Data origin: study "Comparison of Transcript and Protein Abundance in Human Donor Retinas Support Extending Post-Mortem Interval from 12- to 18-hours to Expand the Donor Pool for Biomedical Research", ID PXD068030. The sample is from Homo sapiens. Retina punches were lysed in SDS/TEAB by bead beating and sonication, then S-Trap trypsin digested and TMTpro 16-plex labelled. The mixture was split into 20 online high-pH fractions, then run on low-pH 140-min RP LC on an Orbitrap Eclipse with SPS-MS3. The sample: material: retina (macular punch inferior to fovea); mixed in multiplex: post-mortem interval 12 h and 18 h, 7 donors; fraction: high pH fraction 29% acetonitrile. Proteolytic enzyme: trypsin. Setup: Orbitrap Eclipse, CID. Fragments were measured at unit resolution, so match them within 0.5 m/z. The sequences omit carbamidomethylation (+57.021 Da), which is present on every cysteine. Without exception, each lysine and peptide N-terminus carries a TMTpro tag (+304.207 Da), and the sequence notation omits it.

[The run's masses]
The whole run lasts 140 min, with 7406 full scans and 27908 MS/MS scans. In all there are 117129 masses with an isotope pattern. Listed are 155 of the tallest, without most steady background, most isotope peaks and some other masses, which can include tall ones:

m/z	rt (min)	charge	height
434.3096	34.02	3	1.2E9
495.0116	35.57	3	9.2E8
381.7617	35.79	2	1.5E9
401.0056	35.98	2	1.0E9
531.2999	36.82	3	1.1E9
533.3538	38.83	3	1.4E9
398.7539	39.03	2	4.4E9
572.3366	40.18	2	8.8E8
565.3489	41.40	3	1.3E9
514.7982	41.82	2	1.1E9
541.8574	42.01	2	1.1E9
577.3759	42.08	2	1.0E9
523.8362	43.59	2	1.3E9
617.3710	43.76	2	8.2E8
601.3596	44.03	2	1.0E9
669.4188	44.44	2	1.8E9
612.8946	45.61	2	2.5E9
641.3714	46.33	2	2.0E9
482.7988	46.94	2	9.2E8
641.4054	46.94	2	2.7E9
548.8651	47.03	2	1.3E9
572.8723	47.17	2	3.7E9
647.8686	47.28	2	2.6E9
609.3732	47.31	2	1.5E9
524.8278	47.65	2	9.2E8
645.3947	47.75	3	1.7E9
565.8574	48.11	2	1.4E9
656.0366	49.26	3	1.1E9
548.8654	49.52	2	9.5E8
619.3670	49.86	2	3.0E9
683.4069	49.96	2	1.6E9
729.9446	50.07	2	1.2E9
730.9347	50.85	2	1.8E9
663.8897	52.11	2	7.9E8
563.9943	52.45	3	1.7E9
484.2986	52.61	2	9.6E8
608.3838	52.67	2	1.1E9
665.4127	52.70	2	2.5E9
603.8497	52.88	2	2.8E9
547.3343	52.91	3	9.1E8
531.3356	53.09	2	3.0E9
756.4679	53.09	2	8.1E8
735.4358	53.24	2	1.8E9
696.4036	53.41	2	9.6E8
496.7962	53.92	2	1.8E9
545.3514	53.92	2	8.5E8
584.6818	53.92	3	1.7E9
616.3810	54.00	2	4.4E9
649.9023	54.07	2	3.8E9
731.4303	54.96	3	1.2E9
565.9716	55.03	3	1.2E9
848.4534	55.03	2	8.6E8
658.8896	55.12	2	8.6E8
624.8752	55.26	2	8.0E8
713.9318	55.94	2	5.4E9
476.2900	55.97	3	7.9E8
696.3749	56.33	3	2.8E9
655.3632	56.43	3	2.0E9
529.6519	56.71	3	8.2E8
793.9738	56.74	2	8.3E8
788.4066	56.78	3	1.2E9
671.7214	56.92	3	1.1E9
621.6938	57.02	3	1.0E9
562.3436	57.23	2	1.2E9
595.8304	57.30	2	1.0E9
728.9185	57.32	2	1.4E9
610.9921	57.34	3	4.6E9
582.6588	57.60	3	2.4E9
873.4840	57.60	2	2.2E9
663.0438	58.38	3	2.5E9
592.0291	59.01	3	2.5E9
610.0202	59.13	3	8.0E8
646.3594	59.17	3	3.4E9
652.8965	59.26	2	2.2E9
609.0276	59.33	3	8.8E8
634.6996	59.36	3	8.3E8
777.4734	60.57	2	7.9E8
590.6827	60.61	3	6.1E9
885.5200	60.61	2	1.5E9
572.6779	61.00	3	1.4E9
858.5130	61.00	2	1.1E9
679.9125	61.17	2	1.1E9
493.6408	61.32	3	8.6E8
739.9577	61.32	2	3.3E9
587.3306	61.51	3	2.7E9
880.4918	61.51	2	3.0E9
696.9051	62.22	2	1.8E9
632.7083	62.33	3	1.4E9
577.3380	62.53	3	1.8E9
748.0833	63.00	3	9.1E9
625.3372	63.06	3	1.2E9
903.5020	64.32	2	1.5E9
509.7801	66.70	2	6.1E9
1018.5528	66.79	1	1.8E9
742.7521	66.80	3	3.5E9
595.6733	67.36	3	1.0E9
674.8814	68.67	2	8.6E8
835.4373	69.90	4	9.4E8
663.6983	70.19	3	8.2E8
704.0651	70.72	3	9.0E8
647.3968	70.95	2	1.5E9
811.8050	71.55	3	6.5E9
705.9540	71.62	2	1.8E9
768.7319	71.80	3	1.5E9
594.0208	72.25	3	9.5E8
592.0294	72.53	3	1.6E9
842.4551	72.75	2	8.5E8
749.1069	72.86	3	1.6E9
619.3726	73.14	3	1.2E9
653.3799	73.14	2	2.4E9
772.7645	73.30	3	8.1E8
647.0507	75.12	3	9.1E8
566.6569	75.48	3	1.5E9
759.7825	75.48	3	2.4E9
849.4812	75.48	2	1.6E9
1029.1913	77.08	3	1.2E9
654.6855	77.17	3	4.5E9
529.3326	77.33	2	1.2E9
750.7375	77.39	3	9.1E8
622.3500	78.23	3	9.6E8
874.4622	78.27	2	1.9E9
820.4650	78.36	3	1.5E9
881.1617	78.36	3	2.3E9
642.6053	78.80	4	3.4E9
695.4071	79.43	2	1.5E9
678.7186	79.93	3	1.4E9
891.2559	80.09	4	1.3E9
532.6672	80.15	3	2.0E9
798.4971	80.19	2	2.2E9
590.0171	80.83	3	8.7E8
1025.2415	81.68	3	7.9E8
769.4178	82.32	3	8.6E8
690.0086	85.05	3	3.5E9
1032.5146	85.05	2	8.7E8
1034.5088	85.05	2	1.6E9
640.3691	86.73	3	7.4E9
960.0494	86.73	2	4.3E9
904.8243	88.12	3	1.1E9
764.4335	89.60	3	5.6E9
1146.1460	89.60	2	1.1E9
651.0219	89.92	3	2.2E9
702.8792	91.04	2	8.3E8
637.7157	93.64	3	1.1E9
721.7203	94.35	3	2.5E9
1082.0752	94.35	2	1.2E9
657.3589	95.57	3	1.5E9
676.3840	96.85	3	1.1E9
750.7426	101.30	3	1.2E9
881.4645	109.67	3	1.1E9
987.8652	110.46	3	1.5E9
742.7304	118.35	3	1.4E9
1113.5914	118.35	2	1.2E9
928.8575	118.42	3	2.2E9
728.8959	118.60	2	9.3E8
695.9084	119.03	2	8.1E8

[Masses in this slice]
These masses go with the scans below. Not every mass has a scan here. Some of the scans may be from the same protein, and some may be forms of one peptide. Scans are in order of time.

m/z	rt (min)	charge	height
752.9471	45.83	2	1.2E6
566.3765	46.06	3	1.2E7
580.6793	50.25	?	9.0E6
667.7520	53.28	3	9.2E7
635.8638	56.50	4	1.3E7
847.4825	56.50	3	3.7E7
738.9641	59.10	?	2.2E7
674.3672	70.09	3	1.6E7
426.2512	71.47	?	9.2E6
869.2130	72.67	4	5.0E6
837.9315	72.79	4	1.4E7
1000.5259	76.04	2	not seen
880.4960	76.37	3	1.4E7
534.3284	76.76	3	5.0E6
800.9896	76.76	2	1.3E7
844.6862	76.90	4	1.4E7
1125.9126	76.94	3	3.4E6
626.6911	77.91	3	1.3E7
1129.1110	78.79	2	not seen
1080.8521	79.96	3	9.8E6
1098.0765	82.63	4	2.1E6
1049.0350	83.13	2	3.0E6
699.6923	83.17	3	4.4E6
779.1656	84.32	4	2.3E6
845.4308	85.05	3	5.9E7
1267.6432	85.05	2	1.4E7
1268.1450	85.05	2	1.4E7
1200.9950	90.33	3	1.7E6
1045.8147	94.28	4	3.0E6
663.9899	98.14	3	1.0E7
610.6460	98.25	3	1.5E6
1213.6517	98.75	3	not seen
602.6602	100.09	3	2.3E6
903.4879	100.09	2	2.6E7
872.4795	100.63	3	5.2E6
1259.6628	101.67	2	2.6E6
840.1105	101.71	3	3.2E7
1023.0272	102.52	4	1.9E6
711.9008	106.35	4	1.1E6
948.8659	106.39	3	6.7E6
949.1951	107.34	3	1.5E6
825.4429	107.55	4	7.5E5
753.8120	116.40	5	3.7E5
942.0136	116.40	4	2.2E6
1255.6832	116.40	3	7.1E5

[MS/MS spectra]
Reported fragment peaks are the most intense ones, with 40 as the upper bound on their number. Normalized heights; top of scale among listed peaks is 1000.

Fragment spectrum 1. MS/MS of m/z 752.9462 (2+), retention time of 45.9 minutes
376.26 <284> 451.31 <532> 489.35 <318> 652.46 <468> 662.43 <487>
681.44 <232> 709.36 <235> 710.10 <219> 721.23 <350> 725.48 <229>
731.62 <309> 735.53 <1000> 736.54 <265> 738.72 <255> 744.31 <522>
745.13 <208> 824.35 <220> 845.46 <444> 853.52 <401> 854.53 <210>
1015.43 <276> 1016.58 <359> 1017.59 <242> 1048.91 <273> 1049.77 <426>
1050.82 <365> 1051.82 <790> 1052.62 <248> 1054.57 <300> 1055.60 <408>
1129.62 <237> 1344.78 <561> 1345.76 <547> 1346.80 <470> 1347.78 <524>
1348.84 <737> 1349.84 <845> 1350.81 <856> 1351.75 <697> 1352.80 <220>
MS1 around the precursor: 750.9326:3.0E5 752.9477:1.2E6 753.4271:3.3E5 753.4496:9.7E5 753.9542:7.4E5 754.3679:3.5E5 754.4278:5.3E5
Ranking:
- ALYTATEK, confident, 99%
Ions assigned: y_1 at 451.31, p-H2O^2 at 744.31, b_3 at 652.46, y_5 at 853.52, y_6 at 1016.58, b_2 at 489.35, b_7 at 1054.57, b_1 at 376.26, y_6 iso1 at 1017.59, y_7 at 1129.62, y_3 at 681.44, a_4 at 725.48, b_5 at 824.35, y_5 iso1 at 854.53

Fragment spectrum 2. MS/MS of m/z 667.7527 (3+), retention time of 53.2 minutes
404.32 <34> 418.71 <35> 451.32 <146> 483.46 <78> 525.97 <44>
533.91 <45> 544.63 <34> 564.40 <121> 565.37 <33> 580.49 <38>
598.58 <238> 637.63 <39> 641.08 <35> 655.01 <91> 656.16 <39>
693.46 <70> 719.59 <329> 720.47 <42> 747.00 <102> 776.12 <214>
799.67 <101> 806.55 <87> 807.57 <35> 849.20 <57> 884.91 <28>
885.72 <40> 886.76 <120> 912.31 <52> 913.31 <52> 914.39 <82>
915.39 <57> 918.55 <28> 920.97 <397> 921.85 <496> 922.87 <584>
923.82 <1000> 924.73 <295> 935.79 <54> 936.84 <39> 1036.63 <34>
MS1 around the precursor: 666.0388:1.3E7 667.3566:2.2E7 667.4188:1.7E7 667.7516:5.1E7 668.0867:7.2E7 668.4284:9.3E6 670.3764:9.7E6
Ranking:
- VKETELELK, confident, 99%
Ions assigned: b_7^2 at 719.59, b_5^2 at 598.58, b_8^2 at 776.12, y_1 at 451.32, y_2 at 564.40, y_8^2 at 799.67, b_6^2 at 655.01, y_4 at 806.55, b_3^2 at 483.46, y_3 at 693.46, b_4^2 at 533.91, y_4 iso1 at 807.57, b_1 at 404.32, y_6 at 1036.63, y_2 iso1 at 565.37, y_5-NH3 at 918.55

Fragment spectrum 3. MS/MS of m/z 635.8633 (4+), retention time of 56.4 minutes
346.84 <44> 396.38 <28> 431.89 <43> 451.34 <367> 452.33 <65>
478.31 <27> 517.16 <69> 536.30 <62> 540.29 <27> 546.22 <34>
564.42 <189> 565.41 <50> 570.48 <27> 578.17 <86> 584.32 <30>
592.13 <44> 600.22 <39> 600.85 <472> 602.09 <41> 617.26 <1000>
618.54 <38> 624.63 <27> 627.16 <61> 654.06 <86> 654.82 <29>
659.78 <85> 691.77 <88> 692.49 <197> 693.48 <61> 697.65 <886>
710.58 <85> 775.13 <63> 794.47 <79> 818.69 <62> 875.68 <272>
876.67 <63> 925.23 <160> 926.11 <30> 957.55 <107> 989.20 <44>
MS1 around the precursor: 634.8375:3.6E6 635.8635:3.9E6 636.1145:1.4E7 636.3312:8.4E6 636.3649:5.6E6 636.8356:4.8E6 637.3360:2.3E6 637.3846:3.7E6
Ranking:
- LRPQTYDLQESNVQLK, probable, 90%
Ions assigned: y_1 at 451.34, b_12^2 at 875.68, y_3 at 692.49, y_2 at 564.42, b_13^2 at 925.23, b_9^2 at 710.58, y_1 iso1 at 452.33, b_10^2 at 775.13, b_11^2 at 818.69, y_3 iso1 at 693.48, y_2 iso1 at 565.41, y_3^2 at 346.84, b_14^2 at 989.20, y_4^2 at 396.38

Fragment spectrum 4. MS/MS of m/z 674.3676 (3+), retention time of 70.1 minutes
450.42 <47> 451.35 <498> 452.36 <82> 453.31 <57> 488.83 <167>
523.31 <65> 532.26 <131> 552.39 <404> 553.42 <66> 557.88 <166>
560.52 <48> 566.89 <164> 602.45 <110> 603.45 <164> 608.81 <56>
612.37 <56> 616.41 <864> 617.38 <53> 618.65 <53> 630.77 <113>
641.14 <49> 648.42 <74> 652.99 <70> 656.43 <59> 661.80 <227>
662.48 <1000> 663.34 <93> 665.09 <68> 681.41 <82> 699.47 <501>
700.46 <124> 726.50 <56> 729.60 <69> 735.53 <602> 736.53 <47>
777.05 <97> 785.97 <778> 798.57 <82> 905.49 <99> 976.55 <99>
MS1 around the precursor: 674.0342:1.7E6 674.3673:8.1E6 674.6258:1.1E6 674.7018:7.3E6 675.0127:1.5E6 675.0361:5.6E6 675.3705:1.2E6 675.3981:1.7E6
Ranking:
- EDVSGIASCVFTK, confident, 99%
Ions assigned: b_12^2 at 785.97, b_11^2 at 735.53, y_3 at 699.47, y_1 at 451.35, y_2 at 552.39, b_10^2 at 661.80, b_7^2 at 488.83, b_9-H2O^2 at 603.45, b_8^2 or b_2-NH3 at 532.26, y_3 iso1 at 700.46, b_6 at 905.49, b_7 at 976.55, b_12-H2O^2 at 777.05, y_3-H2O at 681.41, y_4 at 798.57, y_1 iso1 at 452.36, b_3 at 648.42, b_10-H2O^2 at 652.99, y_2 iso1 at 553.42, b_9^2 at 612.37, b_11-H2O^2 at 726.50

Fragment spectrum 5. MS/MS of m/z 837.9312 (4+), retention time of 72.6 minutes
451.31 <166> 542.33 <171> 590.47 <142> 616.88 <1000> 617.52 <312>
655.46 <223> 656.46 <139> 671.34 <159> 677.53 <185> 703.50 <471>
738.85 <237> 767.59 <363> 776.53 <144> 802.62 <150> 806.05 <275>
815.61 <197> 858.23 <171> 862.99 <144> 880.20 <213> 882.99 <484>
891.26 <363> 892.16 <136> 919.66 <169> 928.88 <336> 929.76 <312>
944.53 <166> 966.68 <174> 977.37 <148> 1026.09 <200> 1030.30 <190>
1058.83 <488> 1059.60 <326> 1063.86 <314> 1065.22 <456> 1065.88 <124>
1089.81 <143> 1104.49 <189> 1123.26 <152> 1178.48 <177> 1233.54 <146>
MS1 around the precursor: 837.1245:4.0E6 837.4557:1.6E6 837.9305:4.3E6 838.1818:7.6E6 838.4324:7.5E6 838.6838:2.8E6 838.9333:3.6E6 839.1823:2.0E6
Ranking:
- DLGIPKPFGPQVEEECCLEMHVR, confident, 99%
Ions assigned: b_6^2 at 616.88, b_14^2 or y_17^2 at 1058.83, y_19^3 at 882.99, b_4 at 703.50, b_9^2 at 767.59, b_8^2 at 738.85, b_11^2 at 880.20, b_21^3 at 1026.09, y_8 at 1104.49, y_4 at 542.33, y_7 at 944.53, y_5 at 671.34, b_15^2 at 1123.26, y_22^3 at 977.37, y_9 at 1233.54, b_3 at 590.47

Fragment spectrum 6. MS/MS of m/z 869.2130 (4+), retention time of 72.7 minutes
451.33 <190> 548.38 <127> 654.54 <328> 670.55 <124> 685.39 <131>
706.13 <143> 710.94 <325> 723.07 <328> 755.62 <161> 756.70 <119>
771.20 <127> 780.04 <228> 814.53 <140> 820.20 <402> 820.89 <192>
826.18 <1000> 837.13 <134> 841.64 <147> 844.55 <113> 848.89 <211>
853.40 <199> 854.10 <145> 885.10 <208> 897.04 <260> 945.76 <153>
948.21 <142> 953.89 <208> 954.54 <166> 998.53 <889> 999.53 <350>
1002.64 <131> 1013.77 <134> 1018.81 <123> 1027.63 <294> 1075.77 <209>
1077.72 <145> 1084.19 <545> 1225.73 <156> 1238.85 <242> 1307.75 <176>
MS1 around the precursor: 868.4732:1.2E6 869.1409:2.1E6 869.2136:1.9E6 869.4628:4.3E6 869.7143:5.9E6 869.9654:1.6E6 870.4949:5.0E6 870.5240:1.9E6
Ranking:
- TYNTDVPLVLM(+15.99)NSFNTDEDTKK, probable, 90%
Ions assigned: y_16^3 at 826.18, b_6 at 998.53, y_13^2 at 1084.19, b_6 iso1 at 999.53, b_9^2 at 654.54, y_7^2 or y_13^3 at 723.07, b_10^2 at 710.94, y_12^2 at 1027.63, y_10^2 at 897.04, y_16^2 at 1238.85, y_8^2 at 780.04, b_13^2 at 885.10, y_11^2 at 953.89, y_1 at 451.33, b_9 at 1307.75, b_12^2 at 841.64, b_7-H2O at 1077.72

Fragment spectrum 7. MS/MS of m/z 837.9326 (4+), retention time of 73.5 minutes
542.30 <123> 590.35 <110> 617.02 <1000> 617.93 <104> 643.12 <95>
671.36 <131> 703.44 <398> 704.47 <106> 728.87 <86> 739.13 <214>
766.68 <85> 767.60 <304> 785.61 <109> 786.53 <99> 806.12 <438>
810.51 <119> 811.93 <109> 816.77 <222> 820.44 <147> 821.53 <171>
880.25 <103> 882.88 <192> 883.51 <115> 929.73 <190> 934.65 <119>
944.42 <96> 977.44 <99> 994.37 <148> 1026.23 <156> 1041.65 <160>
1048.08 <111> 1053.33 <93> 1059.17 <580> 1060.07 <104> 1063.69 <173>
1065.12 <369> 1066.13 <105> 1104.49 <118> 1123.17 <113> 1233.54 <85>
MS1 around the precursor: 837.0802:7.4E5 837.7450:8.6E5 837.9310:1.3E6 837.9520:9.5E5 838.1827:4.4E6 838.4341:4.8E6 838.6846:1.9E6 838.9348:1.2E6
Same precursor as scan 5. Shared peaks include scan 5's b_11^2, b_15^2, y_4, y_5, y_7, y_8, y_9 and y_22^3.
Ranking:
- DLGIPKPFGPQVEEECCLEMHVR, confident, 99%
Ions assigned: b_6^2 at 617.02, b_4 at 703.44, b_9^2 at 767.60, b_8^2 at 739.13, b_12^2 at 929.73, b_13^2 at 994.37, y_5 at 671.36, y_4 at 542.30, y_8 at 1104.49, b_15^2 at 1123.17, b_3 at 590.35, b_4 iso1 at 704.47, b_11^2 at 880.25, y_22^3 at 977.44, y_7 at 944.42, y_9 at 1233.54

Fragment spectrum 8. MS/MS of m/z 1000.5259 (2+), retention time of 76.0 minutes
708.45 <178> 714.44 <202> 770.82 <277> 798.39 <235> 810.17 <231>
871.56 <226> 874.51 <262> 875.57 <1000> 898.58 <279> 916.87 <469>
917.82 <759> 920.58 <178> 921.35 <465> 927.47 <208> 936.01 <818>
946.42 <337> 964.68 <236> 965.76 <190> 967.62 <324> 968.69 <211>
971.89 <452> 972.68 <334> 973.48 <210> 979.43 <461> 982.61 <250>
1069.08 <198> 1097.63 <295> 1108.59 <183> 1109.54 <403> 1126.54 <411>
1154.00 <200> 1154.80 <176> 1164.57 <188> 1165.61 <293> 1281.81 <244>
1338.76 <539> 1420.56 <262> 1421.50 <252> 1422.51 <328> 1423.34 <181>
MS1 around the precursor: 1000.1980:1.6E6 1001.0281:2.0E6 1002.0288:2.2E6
Ranking: unidentified

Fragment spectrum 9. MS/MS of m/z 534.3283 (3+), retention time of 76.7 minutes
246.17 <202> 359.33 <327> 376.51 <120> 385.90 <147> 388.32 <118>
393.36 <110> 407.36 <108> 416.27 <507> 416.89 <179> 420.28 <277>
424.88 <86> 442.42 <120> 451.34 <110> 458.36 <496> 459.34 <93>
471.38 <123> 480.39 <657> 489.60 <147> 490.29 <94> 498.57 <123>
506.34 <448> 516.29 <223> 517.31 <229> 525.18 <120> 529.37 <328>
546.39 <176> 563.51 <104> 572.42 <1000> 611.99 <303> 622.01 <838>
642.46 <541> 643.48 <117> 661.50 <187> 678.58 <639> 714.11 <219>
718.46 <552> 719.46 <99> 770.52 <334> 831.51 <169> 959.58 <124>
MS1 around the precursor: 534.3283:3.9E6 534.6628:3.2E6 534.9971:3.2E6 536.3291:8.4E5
Ranking:
- AGLN(+0.98)GLQLAVLAR, confident, 98%
Ions assigned: b_9^2 at 572.42, b_10^2 at 622.01, b_7^2 at 480.39, b_11^2 at 678.58, b_5 at 718.46, y_6 at 642.46, b_6^2 at 416.27, y_4 at 458.36, y_7 at 770.52, y_5 at 529.37, y_3 at 359.33, b_12^2 at 714.11, y_2 at 246.17, b_4 at 661.50, b_3 at 546.39, b_6 at 831.51, y_7^2 at 385.90, b_7 at 959.58, y_8^2 at 442.42, y_6 iso1 at 643.48, b_6-H2O^2 at 407.36, b_9-H2O^2 at 563.51, b_5 iso1 at 719.46, y_4 iso1 at 459.34

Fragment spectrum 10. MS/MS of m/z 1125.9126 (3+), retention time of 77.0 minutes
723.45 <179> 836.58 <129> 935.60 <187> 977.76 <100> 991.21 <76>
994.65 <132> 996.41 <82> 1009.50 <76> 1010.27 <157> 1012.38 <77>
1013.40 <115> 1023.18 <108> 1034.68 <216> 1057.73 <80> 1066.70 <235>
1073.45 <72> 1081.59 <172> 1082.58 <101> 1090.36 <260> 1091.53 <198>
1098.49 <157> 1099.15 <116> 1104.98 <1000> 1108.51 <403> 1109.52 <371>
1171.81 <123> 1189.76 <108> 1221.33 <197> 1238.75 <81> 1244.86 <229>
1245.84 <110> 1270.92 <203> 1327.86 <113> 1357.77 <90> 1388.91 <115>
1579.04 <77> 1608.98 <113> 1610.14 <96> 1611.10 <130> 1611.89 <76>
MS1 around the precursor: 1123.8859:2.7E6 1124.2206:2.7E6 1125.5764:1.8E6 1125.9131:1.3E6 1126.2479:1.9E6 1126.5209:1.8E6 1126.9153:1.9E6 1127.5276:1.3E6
Ranking:
- SAVEYNIFEGM(+15.99)ECHGSPLVVISQGK, probable, 90%
Ions assigned: b_16^2 at 1066.70, y_9 at 1244.86, y_7 at 1034.68, b_20^2 at 1270.92, b_19^2 at 1221.33, y_6 at 935.60, y_4 at 723.45, b_7 at 1081.59, y_16^2 at 1010.27, b_14^2 at 994.65, y_5 at 836.58, b_18^2 at 1171.81, y_11 at 1388.91, y_9 iso1 at 1245.84, b_15^2 at 1023.18, b_7 iso1 at 1082.58, b_9 at 1357.77, b_16-H2O^2 at 1057.73

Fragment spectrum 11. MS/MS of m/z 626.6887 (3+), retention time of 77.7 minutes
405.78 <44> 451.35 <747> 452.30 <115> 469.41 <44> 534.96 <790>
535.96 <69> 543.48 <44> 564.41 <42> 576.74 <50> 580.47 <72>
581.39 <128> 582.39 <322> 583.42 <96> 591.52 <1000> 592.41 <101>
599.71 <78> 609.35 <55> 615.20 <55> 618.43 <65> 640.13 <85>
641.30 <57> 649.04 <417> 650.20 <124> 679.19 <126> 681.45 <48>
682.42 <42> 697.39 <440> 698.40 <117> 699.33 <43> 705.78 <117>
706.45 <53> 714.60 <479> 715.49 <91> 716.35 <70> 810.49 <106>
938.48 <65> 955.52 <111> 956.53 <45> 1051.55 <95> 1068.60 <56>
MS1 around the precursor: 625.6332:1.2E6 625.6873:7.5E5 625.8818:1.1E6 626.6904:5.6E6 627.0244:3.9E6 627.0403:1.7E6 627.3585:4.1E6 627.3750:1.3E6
Ranking:
- YITGTDILDMK, confident, 99%
Ions assigned: b_8^2 at 591.52, b_7^2 at 534.96, y_1 at 451.35, b_10^2 at 714.60, y_3 at 697.39, b_9^2 at 649.04, y_2 at 582.39, b_2 at 581.39, y_10^2 or b_10-H2O^2 at 705.78, y_3 iso1 at 698.40, y_1 iso1 at 452.30, b_6 at 955.52, y_4 at 810.49, y_2 iso1 at 583.42, b_7 at 1068.60, b_6 iso1 at 956.53, y_4^2 at 405.78, b_6-H2O^2 at 469.41, y_2-H2O at 564.41

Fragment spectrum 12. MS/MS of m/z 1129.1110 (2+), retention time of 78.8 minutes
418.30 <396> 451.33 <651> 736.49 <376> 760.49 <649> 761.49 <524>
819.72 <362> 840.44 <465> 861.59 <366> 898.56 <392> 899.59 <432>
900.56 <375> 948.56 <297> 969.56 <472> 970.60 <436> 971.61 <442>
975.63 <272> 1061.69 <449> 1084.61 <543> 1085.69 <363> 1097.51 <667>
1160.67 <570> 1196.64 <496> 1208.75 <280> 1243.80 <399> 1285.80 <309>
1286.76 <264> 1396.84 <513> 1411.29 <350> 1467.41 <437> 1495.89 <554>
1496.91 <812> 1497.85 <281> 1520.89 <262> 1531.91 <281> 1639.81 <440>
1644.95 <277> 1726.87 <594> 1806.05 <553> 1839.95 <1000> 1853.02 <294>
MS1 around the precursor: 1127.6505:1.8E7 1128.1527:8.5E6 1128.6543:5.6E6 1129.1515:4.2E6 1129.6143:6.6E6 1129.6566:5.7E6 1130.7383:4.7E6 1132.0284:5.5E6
Ranking:
- ILSNESLVQENLYFQR, confident, 99%
Ions assigned: y_15 at 1839.95, y_8 at 1097.51, y_14 at 1726.87, b_8 at 1160.67, y_11 at 1396.84, y_9 at 1196.64, y_7 at 969.56, y_6 at 840.44, b_7 at 1061.69, y_13 at 1639.81, b_1 at 418.30, b_5 at 861.59, b_6 at 948.56, b_11 at 1531.91, b_12 at 1644.95

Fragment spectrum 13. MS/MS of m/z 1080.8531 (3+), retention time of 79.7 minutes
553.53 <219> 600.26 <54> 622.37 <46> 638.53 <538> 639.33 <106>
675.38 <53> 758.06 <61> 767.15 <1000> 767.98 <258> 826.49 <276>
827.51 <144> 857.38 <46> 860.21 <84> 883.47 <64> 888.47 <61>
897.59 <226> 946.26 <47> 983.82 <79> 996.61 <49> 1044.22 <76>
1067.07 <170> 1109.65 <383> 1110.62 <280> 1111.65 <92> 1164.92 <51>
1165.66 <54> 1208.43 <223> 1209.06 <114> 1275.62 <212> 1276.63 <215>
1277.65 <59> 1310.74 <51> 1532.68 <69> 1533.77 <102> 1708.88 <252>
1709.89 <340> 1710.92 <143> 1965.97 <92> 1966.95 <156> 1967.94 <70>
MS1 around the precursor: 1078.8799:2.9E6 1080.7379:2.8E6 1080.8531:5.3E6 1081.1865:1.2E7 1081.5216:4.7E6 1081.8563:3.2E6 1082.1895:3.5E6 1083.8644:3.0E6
Ranking:
- GFIGFP(+15.99)GLP(+15.99)GDQGEP(+15.99)GSP(+15.99)GP(+15.99)P(+15.99)GFSGIDGAR, possible, 40%
- none of these, possible, 60%
Ions assigned: y_16^2 at 767.15, y_13^2 at 638.53, b_8 at 1109.65, b_8 iso1 at 1110.62, b_5 at 826.49, b_14 at 1708.88, y_25^2 at 1208.43, y_11^2 at 553.53, y_13 at 1275.62, b_5 iso1 at 827.51, b_29^2 at 1533.77, b_17 at 1965.97, y_18^2 at 860.21, b_17^2 at 983.82, y_16 at 1532.68, y_16-H2O^2 at 758.06, y_7 at 675.38, b_7 at 996.61, b_3 at 622.37

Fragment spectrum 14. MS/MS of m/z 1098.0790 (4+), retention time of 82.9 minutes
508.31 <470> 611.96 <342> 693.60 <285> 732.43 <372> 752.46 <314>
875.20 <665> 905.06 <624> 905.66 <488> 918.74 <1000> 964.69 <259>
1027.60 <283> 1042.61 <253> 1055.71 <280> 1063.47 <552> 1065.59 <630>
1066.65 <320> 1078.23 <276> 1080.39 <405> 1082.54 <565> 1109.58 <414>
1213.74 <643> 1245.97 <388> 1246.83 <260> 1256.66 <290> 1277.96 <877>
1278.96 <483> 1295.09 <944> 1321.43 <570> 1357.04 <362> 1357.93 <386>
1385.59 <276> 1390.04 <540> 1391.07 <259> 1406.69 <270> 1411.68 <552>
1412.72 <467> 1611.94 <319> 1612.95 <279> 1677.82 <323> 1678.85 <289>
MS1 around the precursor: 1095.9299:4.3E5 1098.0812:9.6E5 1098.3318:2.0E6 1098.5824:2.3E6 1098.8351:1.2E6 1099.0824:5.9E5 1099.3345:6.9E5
Ranking:
- AQLDYVDLYLIHSPM(+15.99)SLKPGEELSPTDEN(+0.98)GK, probable, 95%
Ions assigned: b_13^2 at 918.74, y_18^2 at 1277.96, b_12^2 at 875.20, y_7 at 1065.59, b_18^3 at 905.06, y_19^2 at 1321.43, y_20^2 at 1390.04, y_2 at 508.31, b_7 at 1109.58, b_4 at 732.43, b_18^2 at 1357.04, y_13 at 1677.82, y_7 iso1 at 1066.65, b_11 at 1611.94, y_4 at 752.46, b_28^3 at 1256.66, y_13 iso1 at 1678.85, b_9^2 at 693.60, y_14^2 at 1055.71, b_11 iso1 at 1612.95, b_9 at 1385.59, y_21^3 at 964.69, b_22^3 at 1042.61

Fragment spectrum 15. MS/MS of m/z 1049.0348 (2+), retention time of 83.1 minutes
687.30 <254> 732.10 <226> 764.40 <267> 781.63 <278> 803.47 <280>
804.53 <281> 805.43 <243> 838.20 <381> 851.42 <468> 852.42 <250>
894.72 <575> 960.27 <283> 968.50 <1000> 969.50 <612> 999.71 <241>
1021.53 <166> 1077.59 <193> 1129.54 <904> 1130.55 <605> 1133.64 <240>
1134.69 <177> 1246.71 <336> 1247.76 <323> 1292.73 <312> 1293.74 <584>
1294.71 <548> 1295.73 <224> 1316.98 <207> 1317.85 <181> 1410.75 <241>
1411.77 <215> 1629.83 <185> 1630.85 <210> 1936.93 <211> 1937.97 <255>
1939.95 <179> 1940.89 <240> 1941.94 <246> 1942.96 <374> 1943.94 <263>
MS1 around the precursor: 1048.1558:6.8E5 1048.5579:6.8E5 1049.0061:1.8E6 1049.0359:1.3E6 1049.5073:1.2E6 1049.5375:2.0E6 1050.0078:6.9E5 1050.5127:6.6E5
Ranking:
- YGQGFYLISPSEFER, probable, 90%
Ions assigned: y_7 at 851.42, b_8 at 1246.71, b_8 iso1 at 1247.76, y_6 at 764.40, y_7 iso1 at 852.42, b_7 at 1133.64, y_14 iso1 at 1630.85, y_9 at 1077.59, y_14 at 1629.83, b_7 iso1 at 1134.69

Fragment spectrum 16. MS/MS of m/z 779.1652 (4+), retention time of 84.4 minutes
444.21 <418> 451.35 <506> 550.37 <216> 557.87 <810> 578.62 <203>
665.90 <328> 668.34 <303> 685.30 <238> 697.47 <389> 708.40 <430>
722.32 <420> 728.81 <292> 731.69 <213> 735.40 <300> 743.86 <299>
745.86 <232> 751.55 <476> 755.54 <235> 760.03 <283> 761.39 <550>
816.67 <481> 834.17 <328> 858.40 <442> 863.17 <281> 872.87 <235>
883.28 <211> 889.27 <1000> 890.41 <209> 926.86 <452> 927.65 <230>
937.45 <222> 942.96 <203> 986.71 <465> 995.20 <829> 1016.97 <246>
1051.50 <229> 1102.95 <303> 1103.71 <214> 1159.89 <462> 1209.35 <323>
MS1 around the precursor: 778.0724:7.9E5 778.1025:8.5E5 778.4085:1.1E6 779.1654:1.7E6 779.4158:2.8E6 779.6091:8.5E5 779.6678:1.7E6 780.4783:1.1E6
Ranking:
- QMDDAFSQTVKEIFGGNADK, possible, 60%
- none of these, possible, 40%
Ions assigned: b_12^2 at 995.20, y_1 at 451.35, y_4 at 751.55, y_14^2 or b_13^2 at 1051.50, b_7^2 at 550.37

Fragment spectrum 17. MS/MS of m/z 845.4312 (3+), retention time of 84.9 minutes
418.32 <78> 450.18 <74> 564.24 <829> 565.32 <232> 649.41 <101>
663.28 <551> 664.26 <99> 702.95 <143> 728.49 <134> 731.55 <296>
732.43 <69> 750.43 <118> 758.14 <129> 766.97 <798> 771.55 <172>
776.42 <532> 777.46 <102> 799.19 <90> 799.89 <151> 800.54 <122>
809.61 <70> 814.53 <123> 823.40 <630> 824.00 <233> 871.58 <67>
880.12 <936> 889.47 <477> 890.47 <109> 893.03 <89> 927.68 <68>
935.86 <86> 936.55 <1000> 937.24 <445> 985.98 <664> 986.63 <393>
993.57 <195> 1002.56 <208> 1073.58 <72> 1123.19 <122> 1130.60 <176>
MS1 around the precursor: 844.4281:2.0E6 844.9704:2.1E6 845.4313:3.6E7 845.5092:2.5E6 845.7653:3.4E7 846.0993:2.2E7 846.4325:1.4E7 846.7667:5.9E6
Ranking:
- ASWTWGPEGQGAILLVNCDR, confident, 99%
Ions assigned: b_5 or b_15^2 at 936.55, b_14^2 at 880.12, y_4 at 564.24, b_12^2 at 766.97, b_16^2 at 985.98, b_13^2 at 823.40, y_5 at 663.28, y_6 at 776.42, y_7 at 889.47, b_11^2 at 731.55, y_4 iso1 at 565.32, y_8 at 1002.56, b_6 at 993.57, y_10 at 1130.60, y_14^2 at 771.55, y_15^2 at 799.89, b_10^2 at 702.95, b_12-H2O^2 at 758.14, b_13-H2O^2 at 814.53, b_18^2 at 1123.19, b_4 at 750.43, y_7 iso1 at 890.47, y_6 iso1 at 777.46, b_3 at 649.41, y_5 iso1 at 664.26, y_16^2 at 893.03, y_3 at 450.18, y_9 at 1073.58, b_15-H2O^2 at 927.68

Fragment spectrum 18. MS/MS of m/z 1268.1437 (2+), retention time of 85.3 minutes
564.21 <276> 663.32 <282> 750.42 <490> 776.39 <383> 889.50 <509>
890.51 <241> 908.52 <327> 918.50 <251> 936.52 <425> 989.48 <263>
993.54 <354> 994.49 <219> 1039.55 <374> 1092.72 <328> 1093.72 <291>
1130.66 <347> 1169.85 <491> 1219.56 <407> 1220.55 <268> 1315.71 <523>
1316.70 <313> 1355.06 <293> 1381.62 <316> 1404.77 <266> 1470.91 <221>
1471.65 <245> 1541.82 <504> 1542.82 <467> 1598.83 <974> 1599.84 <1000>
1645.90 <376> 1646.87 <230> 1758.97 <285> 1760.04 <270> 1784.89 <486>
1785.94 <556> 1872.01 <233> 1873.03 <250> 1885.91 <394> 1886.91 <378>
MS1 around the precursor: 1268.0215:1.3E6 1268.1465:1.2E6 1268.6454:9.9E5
Ranking:
- ASWTWGPEGQGAILLVNCDR as its M+1 isotope, confident, 99%
Ions assigned: y_15 iso1 at 1599.84, y_15 at 1598.83, y_16 iso1 at 1785.94, y_12 at 1315.71, y_7 at 889.50, y_14 at 1541.82, b_4 at 750.42, y_16 at 1784.89, y_14 iso1 at 1542.82, b_5 at 936.52, b_8 at 1219.56, y_17 at 1885.91, y_6 at 776.39, y_17 iso1 at 1886.91, b_13 at 1645.90, b_6 at 993.54, y_10 at 1130.66, a_5 at 908.52, y_12 iso1 at 1316.70, b_14 at 1758.97, y_5 at 663.32, y_4 at 564.21, b_14 iso1 at 1760.04, b_8 iso1 at 1220.55, b_10 at 1404.77, b_5-H2O at 918.50, b_15 iso1 at 1873.03, y_7 iso1 at 890.51, b_15 at 1872.01, b_13 iso1 at 1646.87, b_6 iso1 at 994.49

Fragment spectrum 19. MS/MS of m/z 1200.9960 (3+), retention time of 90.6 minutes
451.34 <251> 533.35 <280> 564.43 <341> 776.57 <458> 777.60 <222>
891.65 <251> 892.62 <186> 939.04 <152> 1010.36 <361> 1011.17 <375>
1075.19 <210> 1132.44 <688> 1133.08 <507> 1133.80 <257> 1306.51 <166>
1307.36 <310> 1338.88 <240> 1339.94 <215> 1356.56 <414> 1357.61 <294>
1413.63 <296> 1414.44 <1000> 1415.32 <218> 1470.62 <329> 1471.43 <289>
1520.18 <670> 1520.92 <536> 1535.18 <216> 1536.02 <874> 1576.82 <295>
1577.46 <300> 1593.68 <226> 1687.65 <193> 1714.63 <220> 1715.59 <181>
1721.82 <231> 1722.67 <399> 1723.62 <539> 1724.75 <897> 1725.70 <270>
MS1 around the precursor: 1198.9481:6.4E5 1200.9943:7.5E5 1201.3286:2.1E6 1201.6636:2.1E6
Ranking:
- IDGSLVIRPYTPVTSDEDQGYVDLVIK, probable, 90%
Ions assigned: b_18^2 at 1132.44, y_4 at 776.57, y_21^2 at 1356.56, b_16^2 at 1010.36, y_2 at 564.43, b_23^2 at 1413.63, b_2 at 533.35, y_5 at 891.65, y_1 at 451.34, y_9 at 1338.88, y_4 iso1 at 777.60, y_25^2 at 1535.18, y_9 iso1 at 1339.94, b_21^2 at 1306.51

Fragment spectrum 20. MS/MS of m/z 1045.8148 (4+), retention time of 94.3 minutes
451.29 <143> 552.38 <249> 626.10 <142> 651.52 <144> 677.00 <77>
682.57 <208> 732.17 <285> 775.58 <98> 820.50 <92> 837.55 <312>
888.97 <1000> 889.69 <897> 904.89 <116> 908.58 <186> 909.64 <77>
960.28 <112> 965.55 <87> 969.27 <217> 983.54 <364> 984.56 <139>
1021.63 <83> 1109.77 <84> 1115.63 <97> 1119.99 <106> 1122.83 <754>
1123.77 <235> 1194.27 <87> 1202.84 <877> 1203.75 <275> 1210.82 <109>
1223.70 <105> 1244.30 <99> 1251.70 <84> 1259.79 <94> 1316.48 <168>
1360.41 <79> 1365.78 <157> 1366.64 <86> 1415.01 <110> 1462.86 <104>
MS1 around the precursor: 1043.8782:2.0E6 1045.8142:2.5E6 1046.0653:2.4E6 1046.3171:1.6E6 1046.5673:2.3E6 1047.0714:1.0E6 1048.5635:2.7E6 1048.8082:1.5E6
Ranking:
- TELATYPGIIVSNICPGPVQSNIVEN(+0.98)SLAGEVTK, possible, 40%
- TELATYPGIIVSNICPGPVQSN(+0.98)IVENSLAGEVTK, unlikely, 35%
- none of these, unlikely, 25%
The doubt is over which residue is modified.
Ions assigned for the first candidate: b_14^2 at 888.97, y_20^2 at 1202.84, y_19^2 at 1122.83, b_6 at 983.54, y_5 at 837.55, b_11^2 at 732.17, y_2 at 552.38, b_15^2 at 969.27, b_10^2 at 682.57, y_6 at 908.58, y_22^2 at 1316.48, y_3 at 651.52, y_1 at 451.29, b_6 iso1 at 984.56, b_24^2 at 1415.01, y_9 at 1223.70, b_11 at 1462.86, b_12^2 at 775.58, b_5 at 820.50, b_6-H2O at 965.55, b_21^2 at 1251.70, y_7 at 1021.63, y_10^2 at 677.00, y_6 iso1 at 909.64

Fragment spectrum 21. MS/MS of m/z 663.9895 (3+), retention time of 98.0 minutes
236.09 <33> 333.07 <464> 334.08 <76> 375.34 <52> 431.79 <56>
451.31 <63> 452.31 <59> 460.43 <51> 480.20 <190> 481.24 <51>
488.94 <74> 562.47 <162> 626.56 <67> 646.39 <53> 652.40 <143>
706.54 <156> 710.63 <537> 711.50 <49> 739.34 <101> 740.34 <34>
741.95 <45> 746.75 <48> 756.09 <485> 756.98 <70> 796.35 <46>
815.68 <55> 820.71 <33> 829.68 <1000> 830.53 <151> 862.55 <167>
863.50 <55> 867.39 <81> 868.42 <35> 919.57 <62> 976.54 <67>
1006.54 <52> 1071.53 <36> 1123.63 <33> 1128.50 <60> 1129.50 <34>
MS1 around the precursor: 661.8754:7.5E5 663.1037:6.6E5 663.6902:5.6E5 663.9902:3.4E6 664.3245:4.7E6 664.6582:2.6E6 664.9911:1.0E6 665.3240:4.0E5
Ranking:
- FAEPIGGFQCVFPGC, confident, 99%
Ions assigned: b_12^2 at 829.68, b_11^2 at 756.09, y_3 at 333.07, y_4 at 480.20, b_5 at 862.55, b_8^2 at 562.47, b_10^2 at 706.54, b_3 at 652.40, y_6 at 739.34, y_7 at 867.39, b_7^2 at 488.94, b_9^2 at 626.56, b_7 at 976.54, b_6 at 919.57, y_10 at 1128.50, b_5 iso1 at 863.50, y_4 iso1 at 481.24, y_9 at 1071.53, y_7 iso1 at 868.42, y_10 iso1 at 1129.50, y_6 iso1 at 740.34, b_8 at 1123.63, y_2 at 236.09

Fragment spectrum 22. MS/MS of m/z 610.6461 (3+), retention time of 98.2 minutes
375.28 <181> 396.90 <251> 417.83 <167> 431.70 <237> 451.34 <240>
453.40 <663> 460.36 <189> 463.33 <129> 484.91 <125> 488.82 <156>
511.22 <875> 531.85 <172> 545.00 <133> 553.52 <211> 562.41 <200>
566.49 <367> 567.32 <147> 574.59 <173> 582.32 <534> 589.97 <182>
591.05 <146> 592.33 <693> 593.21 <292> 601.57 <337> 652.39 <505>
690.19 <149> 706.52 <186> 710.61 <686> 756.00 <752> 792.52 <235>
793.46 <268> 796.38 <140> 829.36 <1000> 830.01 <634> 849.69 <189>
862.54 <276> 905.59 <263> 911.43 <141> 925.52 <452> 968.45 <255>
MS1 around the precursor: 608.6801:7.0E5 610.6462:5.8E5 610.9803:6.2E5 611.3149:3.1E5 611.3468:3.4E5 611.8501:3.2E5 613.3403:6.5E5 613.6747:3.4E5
Against scan 21, this peptide measures about 160.03 Da lighter. Shared peaks include scan 21's b_3, b_5, b_7^2, b_8^2, b_10^2, b_11^2 and b_12^2. Moved by the same mass: scan 21's y_9 to 911.43 (y_8 here), y_10 to 968.45 (y_9 here).
Ranking:
- FAEPIGGFQCVFPG, possible, 60%
- none of these, possible, 40%
Ions assigned: b_12^2 at 829.36, b_11^2 at 756.00, b_3 at 652.39, b_5 at 862.54, y_9 at 968.45, b_8-H2O^2 at 553.52, b_8^2 at 562.41, b_10^2 at 706.52, b_7^2 at 488.82, y_8 at 911.43

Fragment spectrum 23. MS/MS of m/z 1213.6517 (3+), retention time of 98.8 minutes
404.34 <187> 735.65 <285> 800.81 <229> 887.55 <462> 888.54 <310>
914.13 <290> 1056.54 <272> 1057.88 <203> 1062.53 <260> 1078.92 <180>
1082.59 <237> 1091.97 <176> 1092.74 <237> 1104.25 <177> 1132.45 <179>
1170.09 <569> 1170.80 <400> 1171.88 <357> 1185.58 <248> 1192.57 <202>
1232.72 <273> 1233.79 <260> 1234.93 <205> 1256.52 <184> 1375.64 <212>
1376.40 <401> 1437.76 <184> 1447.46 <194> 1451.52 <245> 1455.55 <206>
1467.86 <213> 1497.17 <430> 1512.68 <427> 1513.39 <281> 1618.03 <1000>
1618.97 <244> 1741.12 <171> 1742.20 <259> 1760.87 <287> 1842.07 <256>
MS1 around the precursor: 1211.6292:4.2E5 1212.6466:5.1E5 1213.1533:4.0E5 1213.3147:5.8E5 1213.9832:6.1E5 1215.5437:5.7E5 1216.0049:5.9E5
Ranking:
- VPEEQPPNTLIGSLAADYGFPDVGHLYK as its M+3 isotope, probable, 85%
- none of these, unlikely, 15%
Ions assigned: b_5 at 887.55, y_19^2 at 1170.80, b_5 iso1 at 888.54, y_8 at 1232.72, y_8 iso1 at 1233.79, y_11^2 at 800.81, y_23^2 at 1375.64, b_25^2 at 1455.55, y_17^2 at 1057.88, b_1 at 404.34, b_18-H2O^2 or b_18-NH3^2 at 1091.97

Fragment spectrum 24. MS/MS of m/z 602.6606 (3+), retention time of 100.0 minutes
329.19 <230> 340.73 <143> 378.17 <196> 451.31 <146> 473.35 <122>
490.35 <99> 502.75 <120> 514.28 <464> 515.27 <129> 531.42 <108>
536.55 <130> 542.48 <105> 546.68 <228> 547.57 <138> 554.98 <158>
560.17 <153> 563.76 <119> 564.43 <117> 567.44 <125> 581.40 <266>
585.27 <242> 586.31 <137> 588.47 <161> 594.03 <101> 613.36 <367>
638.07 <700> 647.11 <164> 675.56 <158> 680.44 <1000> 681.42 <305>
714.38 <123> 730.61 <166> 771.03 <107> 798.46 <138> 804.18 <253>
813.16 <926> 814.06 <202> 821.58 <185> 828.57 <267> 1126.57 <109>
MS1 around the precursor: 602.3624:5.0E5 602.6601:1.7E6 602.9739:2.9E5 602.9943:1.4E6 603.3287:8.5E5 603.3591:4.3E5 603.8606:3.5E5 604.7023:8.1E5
Ranking:
- YLVPSDLTVGQFY, confident, 99%
Ions assigned: b_3 at 680.44, b_12^2 at 813.16, b_9-H2O^2 at 638.07, y_4 at 514.28, y_5 at 613.36, b_3 iso1 at 681.42, b_2 at 581.40, b_12-H2O^2 at 804.18, y_2 at 329.19, b_11-H2O^2 at 730.61, b_9^2 at 647.11, b_8-H2O^2 at 588.47, b_10^2 at 675.56, y_4 iso1 at 515.27, y_6 at 714.38, y_10 at 1126.57, b_6^2 at 490.35

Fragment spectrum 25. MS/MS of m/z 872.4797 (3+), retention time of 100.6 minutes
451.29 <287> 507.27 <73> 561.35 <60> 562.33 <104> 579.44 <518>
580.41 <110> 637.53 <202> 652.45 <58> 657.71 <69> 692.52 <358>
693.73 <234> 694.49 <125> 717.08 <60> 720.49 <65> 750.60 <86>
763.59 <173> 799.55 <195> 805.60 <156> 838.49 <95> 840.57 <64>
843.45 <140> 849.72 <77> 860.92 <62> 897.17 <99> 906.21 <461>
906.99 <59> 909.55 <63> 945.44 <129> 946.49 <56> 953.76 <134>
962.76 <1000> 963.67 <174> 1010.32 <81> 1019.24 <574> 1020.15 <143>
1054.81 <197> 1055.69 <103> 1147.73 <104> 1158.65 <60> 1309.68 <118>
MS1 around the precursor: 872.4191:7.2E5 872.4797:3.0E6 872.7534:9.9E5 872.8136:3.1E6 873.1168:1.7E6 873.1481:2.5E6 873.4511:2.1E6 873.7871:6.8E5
Ranking:
- SIFWADDGLDTGDLLLQK, confident, 99%
Ions assigned: b_15^2 at 962.76, b_16^2 at 1019.24, y_2 at 579.44, b_14^2 at 906.21, y_3 at 692.52, y_1 at 451.29, b_11^2 at 763.59, y_4 at 805.60, b_15-H2O^2 at 953.76, b_9 at 1309.68, y_2 iso1 at 580.41, y_2-NH3 at 562.33, b_14-H2O^2 at 897.17, b_4 at 838.49, b_16-H2O^2 at 1010.32, b_13^2 at 849.72, b_13-H2O^2 at 840.57, b_5 at 909.55, y_2-H2O at 561.35, b_3 at 652.45

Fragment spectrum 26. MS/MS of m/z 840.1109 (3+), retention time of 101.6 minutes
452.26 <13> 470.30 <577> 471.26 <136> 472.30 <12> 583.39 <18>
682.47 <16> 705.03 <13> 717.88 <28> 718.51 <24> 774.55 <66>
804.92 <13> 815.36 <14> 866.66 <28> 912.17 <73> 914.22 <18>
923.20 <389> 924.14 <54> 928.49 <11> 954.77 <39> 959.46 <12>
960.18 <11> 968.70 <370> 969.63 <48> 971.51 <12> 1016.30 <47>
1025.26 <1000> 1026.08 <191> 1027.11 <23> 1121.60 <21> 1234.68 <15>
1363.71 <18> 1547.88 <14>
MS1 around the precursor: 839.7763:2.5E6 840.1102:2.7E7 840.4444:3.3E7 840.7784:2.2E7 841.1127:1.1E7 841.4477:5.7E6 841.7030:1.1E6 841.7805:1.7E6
Ranking:
- DGNASGTTLLEALDCILPPTR, probable, 90%
Ions assigned: b_17^2 at 1025.26, y_4 at 470.30, b_16^2 at 968.70, y_4 iso1 at 471.26, b_15^2 at 912.17, b_13^2 at 774.55, b_17-H2O^2 at 1016.30, b_12^2 at 717.88, b_9 at 1121.60, b_11 at 1363.71, y_5 at 583.39, b_10 at 1234.68, b_13 at 1547.88, y_8 at 971.51

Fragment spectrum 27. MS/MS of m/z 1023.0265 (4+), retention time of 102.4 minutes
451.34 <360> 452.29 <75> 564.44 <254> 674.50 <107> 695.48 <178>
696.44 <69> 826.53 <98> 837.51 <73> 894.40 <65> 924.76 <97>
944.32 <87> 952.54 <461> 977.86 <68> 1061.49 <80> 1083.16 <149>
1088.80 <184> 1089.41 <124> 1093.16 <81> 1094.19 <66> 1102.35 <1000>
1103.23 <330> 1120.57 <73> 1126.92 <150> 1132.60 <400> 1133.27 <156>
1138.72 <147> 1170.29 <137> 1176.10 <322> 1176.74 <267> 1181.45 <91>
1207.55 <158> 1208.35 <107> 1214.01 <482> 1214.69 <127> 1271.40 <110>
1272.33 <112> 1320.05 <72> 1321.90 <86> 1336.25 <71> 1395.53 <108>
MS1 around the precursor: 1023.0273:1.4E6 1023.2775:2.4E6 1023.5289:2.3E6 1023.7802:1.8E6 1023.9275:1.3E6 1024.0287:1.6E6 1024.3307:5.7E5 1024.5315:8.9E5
Ranking:
- SSQSEALLNITNN(+0.98)GIHFAPLQTFTDEEMMIK, likely, 65%
- SSQSEALLNITN(+0.98)NGIHFAPLQTFTDEEMMIK, unlikely, 15%
- SSQSEALLN(+0.98)ITNNGIHFAPLQTFTDEEMMIK, unlikely, 5%
- none of these, unlikely, 15%
The doubt is over which residue is modified.
Ions assigned for the first candidate: b_18^2 at 1102.35, y_22^3 at 952.54, y_27^3 at 1132.60, y_1 at 451.34, y_2 at 564.44, y_3 at 695.48, b_20^2 at 1207.55, b_21^2 at 1271.40, b_23^2 at 1395.53, b_10^2 at 674.50, y_4 at 826.53, b_15^2 at 924.76, y_13^2 at 944.32, b_22^2 at 1321.90, b_18-H2O^2 at 1093.16, y_1 iso1 at 452.29, b_8 at 1120.57, y_3 iso1 at 696.44, b_6 at 894.40

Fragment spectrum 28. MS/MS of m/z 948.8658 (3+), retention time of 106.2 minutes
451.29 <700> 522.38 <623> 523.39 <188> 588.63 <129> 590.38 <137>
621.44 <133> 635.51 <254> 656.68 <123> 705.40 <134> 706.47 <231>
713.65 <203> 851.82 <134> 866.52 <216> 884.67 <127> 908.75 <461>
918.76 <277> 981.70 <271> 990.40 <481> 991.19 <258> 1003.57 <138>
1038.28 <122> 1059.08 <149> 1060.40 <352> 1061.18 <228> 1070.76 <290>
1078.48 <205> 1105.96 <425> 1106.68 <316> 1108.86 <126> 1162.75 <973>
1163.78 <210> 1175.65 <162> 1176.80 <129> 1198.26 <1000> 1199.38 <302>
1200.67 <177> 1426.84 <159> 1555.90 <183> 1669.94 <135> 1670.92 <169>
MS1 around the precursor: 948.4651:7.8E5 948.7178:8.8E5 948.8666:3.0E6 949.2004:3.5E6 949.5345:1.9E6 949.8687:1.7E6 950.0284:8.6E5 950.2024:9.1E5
Ranking:
- WVDPNSPVLLEDPVLCALAK, confident, 99%
Ions assigned: y_1 at 451.29, y_2 at 522.38, b_15^2 at 990.40, b_17^2 at 1105.96, y_17^2 at 1070.76, y_3 at 635.51, y_4 at 706.47, y_5 at 866.52, b_10^2 at 713.65, y_2 iso1 at 523.39, b_12 iso1 at 1670.92, y_8 at 1175.65, b_6 at 1003.57, b_2 at 590.38, b_12 at 1669.94, b_3 at 705.40, y_8^2 at 588.63, y_8 iso1 at 1176.80

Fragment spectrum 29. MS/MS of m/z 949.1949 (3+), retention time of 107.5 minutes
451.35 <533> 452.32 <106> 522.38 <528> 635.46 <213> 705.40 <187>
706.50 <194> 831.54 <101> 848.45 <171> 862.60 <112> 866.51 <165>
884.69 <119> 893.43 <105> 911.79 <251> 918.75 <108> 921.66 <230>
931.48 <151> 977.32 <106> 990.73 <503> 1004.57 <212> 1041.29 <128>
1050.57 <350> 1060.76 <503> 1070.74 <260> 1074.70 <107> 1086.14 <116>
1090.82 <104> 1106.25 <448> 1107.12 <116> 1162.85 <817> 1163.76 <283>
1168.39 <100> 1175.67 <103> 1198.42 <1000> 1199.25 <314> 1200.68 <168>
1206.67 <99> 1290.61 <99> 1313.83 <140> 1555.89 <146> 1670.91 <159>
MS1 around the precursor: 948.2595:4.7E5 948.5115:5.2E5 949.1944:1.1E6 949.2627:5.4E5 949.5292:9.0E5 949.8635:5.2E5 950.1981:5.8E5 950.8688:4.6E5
Against scan 28, this peptide measures about 0.99 Da heavier. Recurring here: that scan's b_15^2, b_17^2, y_1, y_2, y_3, y_4, y_5 and y_8.
Ranking:
- WVDPN(+0.98)SPVLLEDPVLCALAK, probable, 95%
Ions assigned: b_19^2 at 1198.42, b_18^2 at 1162.85, y_1 at 451.35, y_2 at 522.38, y_7-H2O at 1060.76, b_15^2 at 990.73, b_17^2 at 1106.25, b_16^2 at 1070.74, y_14^2 at 921.66, y_3 at 635.46, b_6 at 1004.57, y_4 at 706.50, b_3 at 705.40, y_5-H2O at 848.45, b_8 at 1200.68, y_5 at 866.51, b_12 at 1670.91, b_11 at 1555.89, b_9 at 1313.83, b_13^2 at 884.69, y_1 iso1 at 452.32, y_8 at 1175.67

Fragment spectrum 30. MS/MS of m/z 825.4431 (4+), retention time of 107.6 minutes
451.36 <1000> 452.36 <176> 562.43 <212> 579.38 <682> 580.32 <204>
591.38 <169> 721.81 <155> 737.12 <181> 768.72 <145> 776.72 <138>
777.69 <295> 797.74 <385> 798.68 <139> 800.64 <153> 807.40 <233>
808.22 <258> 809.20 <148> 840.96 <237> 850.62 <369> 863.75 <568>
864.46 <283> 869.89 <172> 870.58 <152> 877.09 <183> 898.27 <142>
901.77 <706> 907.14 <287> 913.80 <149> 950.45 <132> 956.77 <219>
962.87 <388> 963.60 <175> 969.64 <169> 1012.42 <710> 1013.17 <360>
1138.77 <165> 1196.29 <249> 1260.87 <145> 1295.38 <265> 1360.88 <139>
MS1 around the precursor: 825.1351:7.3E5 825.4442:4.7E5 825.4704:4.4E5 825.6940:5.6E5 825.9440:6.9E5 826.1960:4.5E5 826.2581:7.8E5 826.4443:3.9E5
Ranking:
- VDTVEDFAYGANILVNHLDESLQK, probable, 90%
Ions assigned: y_1 at 451.36, y_2 at 579.38, b_13^2 at 850.62, b_14^2 at 907.14, b_21-H2O^2 at 1295.38, b_19^2 at 1196.29, b_15^2 at 956.77, y_2-NH3 at 562.43, y_2 iso1 at 580.32, b_11^2 at 737.12, y_1 iso1 at 452.36, b_6 at 963.60, b_18^2 at 1138.77, y_11^2 at 800.64, b_20^2 at 1260.87, b_14-H2O^2 at 898.27, b_22^2 at 1360.88

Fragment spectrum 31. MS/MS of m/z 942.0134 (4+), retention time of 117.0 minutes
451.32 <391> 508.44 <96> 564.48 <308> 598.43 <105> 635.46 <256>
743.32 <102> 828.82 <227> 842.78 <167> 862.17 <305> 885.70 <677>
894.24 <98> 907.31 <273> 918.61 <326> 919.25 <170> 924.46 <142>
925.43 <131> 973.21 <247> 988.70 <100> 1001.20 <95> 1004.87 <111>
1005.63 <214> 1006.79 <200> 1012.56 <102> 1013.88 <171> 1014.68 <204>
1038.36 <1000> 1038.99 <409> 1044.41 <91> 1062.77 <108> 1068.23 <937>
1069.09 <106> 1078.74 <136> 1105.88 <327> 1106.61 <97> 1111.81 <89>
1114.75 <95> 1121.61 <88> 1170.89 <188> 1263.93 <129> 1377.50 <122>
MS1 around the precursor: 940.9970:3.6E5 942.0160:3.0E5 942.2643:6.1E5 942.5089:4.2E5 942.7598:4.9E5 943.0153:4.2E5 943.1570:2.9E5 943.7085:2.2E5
Ranking:
- LADLMEQHQEELATIEALDAGAVYTLALK, probable, 90%
Ions assigned: y_1 at 451.32, y_2 at 564.48, b_13^2 at 907.31, y_3 at 635.46, b_18^2 at 1170.89, b_15^2 at 1013.88, b_16^2 at 1078.74, b_20^2 at 1263.93, b_23^2 at 1377.50, y_6 or y_17^2 at 1012.56, y_7 at 1111.81

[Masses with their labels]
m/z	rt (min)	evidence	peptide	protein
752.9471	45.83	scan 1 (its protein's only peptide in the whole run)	ALYTATEK	CLIP1 (rests on one peptide)
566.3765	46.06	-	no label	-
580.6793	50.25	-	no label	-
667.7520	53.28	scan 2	VKETELELK	SEPTIN8
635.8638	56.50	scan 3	LRPQTYDLQESNVQLK	SEPTIN8
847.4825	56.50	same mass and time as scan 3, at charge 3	LRPQTYDLQESNVQLK	SEPTIN8
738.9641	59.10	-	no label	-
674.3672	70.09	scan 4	EDVSGIASCVFTK	LLGL2
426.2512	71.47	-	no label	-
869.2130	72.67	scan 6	TYNTDVPLVLM(+15.99)NSFNTDEDTKK	UGP2
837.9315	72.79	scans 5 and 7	DLGIPKPFGPQVEEECCLEMHVR	PADI2
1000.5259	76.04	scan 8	no label	-
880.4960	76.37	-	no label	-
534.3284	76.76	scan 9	AGLN(+0.98)GLQLAVLAR	WRNIP1
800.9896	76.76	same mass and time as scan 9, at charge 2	AGLN(+0.98)GLQLAVLAR	WRNIP1
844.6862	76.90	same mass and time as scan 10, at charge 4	SAVEYNIFEGM(+15.99)ECHGSPLVVISQGK	CRMP1
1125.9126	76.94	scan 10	SAVEYNIFEGM(+15.99)ECHGSPLVVISQGK	CRMP1
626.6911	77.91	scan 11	YITGTDILDMK	TMED5
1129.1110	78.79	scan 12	ILSNESLVQENLYFQR	PADI2
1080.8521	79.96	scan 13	GFIGFP(+15.99)GLP(+15.99)GDQGEP(+15.99)GSP(+15.99)GP(+15.99)P(+15.99)GFSGIDGAR (only a guess)	COL4A4, if the peptide is right
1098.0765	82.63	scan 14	AQLDYVDLYLIHSPM(+15.99)SLKPGEELSPTDEN(+0.98)GK	AKR1C3
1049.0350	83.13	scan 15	YGQGFYLISPSEFER	LLGL2
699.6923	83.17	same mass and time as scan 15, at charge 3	YGQGFYLISPSEFER	LLGL2
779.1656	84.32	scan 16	QMDDAFSQTVKEIFGGNADK (uncertain)	MYOF, if the peptide is right
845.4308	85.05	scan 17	ASWTWGPEGQGAILLVNCDR	PADI2
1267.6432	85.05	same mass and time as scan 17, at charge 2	ASWTWGPEGQGAILLVNCDR	PADI2
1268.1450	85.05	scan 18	ASWTWGPEGQGAILLVNCDR as its M+1 isotope	PADI2
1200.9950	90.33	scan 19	IDGSLVIRPYTPVTSDEDQGYVDLVIK	CYB5R1
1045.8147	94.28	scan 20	TELATYPGIIVSNICPGPVQSNIVEN(+0.98)SLAGEVTK (only a guess)	DHRS7, if the peptide is right
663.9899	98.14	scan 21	FAEPIGGFQCVFPGC	PPME1
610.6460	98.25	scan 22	FAEPIGGFQCVFPG (uncertain)	PPME1, if the peptide is right
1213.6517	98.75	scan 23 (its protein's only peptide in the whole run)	VPEEQPPNTLIGSLAADYGFPDVGHLYK as its M+3 isotope	PCDH1 (rests on one peptide)
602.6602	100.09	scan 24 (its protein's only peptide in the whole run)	YLVPSDLTVGQFY	GABARAPL1 (or a close relative) (rests on one peptide)
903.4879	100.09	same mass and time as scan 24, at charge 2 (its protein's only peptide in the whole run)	YLVPSDLTVGQFY	GABARAPL1 (or a close relative) (rests on one peptide)
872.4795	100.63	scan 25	SIFWADDGLDTGDLLLQK	ALDH1L1
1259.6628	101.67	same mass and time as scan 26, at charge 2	DGNASGTTLLEALDCILPPTR	-
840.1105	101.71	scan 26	DGNASGTTLLEALDCILPPTR	-
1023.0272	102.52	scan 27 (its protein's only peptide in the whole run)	SSQSEALLNITNN(+0.98)GIHFAPLQTFTDEEMMIK (site uncertain)	ACADSB (rests on one peptide)
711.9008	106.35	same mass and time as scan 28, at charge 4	WVDPNSPVLLEDPVLCALAK	AKR1C3 (or a close relative)
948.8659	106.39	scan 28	WVDPNSPVLLEDPVLCALAK	AKR1C3 (or a close relative)
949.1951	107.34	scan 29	WVDPN(+0.98)SPVLLEDPVLCALAK	AKR1C3 (or a close relative)
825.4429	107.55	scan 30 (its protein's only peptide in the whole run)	VDTVEDFAYGANILVNHLDESLQK	LRAT (rests on one peptide)
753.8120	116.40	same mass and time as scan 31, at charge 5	LADLMEQHQEELATIEALDAGAVYTLALK	ALDH1L1
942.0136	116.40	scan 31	LADLMEQHQEELATIEALDAGAVYTLALK	ALDH1L1
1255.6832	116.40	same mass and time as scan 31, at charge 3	LADLMEQHQEELATIEALDAGAVYTLALK	ALDH1L1

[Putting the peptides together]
- Scans 2 and 3: 2 peptides of Septin-8 (SEPTIN8, Q92599). These scans cover residues 83-98 and 352-360 of its 483 residues.
- Scans 4 and 15: 2 peptides of LLGL scribble cell polarity complex component 2 (LLGL2, Q6P1M3). These scans cover residues 893-920 of its 1020 residues.
- Scans 5, 7, 12, 17 and 18: 3 peptides of Protein-arginine deiminase type-2 (PADI2, Q9Y2J8). These scans cover residues 138-157, 531-546 and 597-619 of its 665 residues.
- Scans 14, 28 and 29: 2 peptides of Aldo-keto reductase family 1 member C3 (AKR1C3, P42330). These scans cover residues 106-136 and 227-246 of its 323 residues. 1 of the peptides could also come from a close relative.
- Scans 25 and 31: 2 peptides of Cytosolic 10-formyltetrahydrofolate dehydrogenase (ALDH1L1, O75891). These scans cover residues 133-150 and 492-520 of its 902 residues.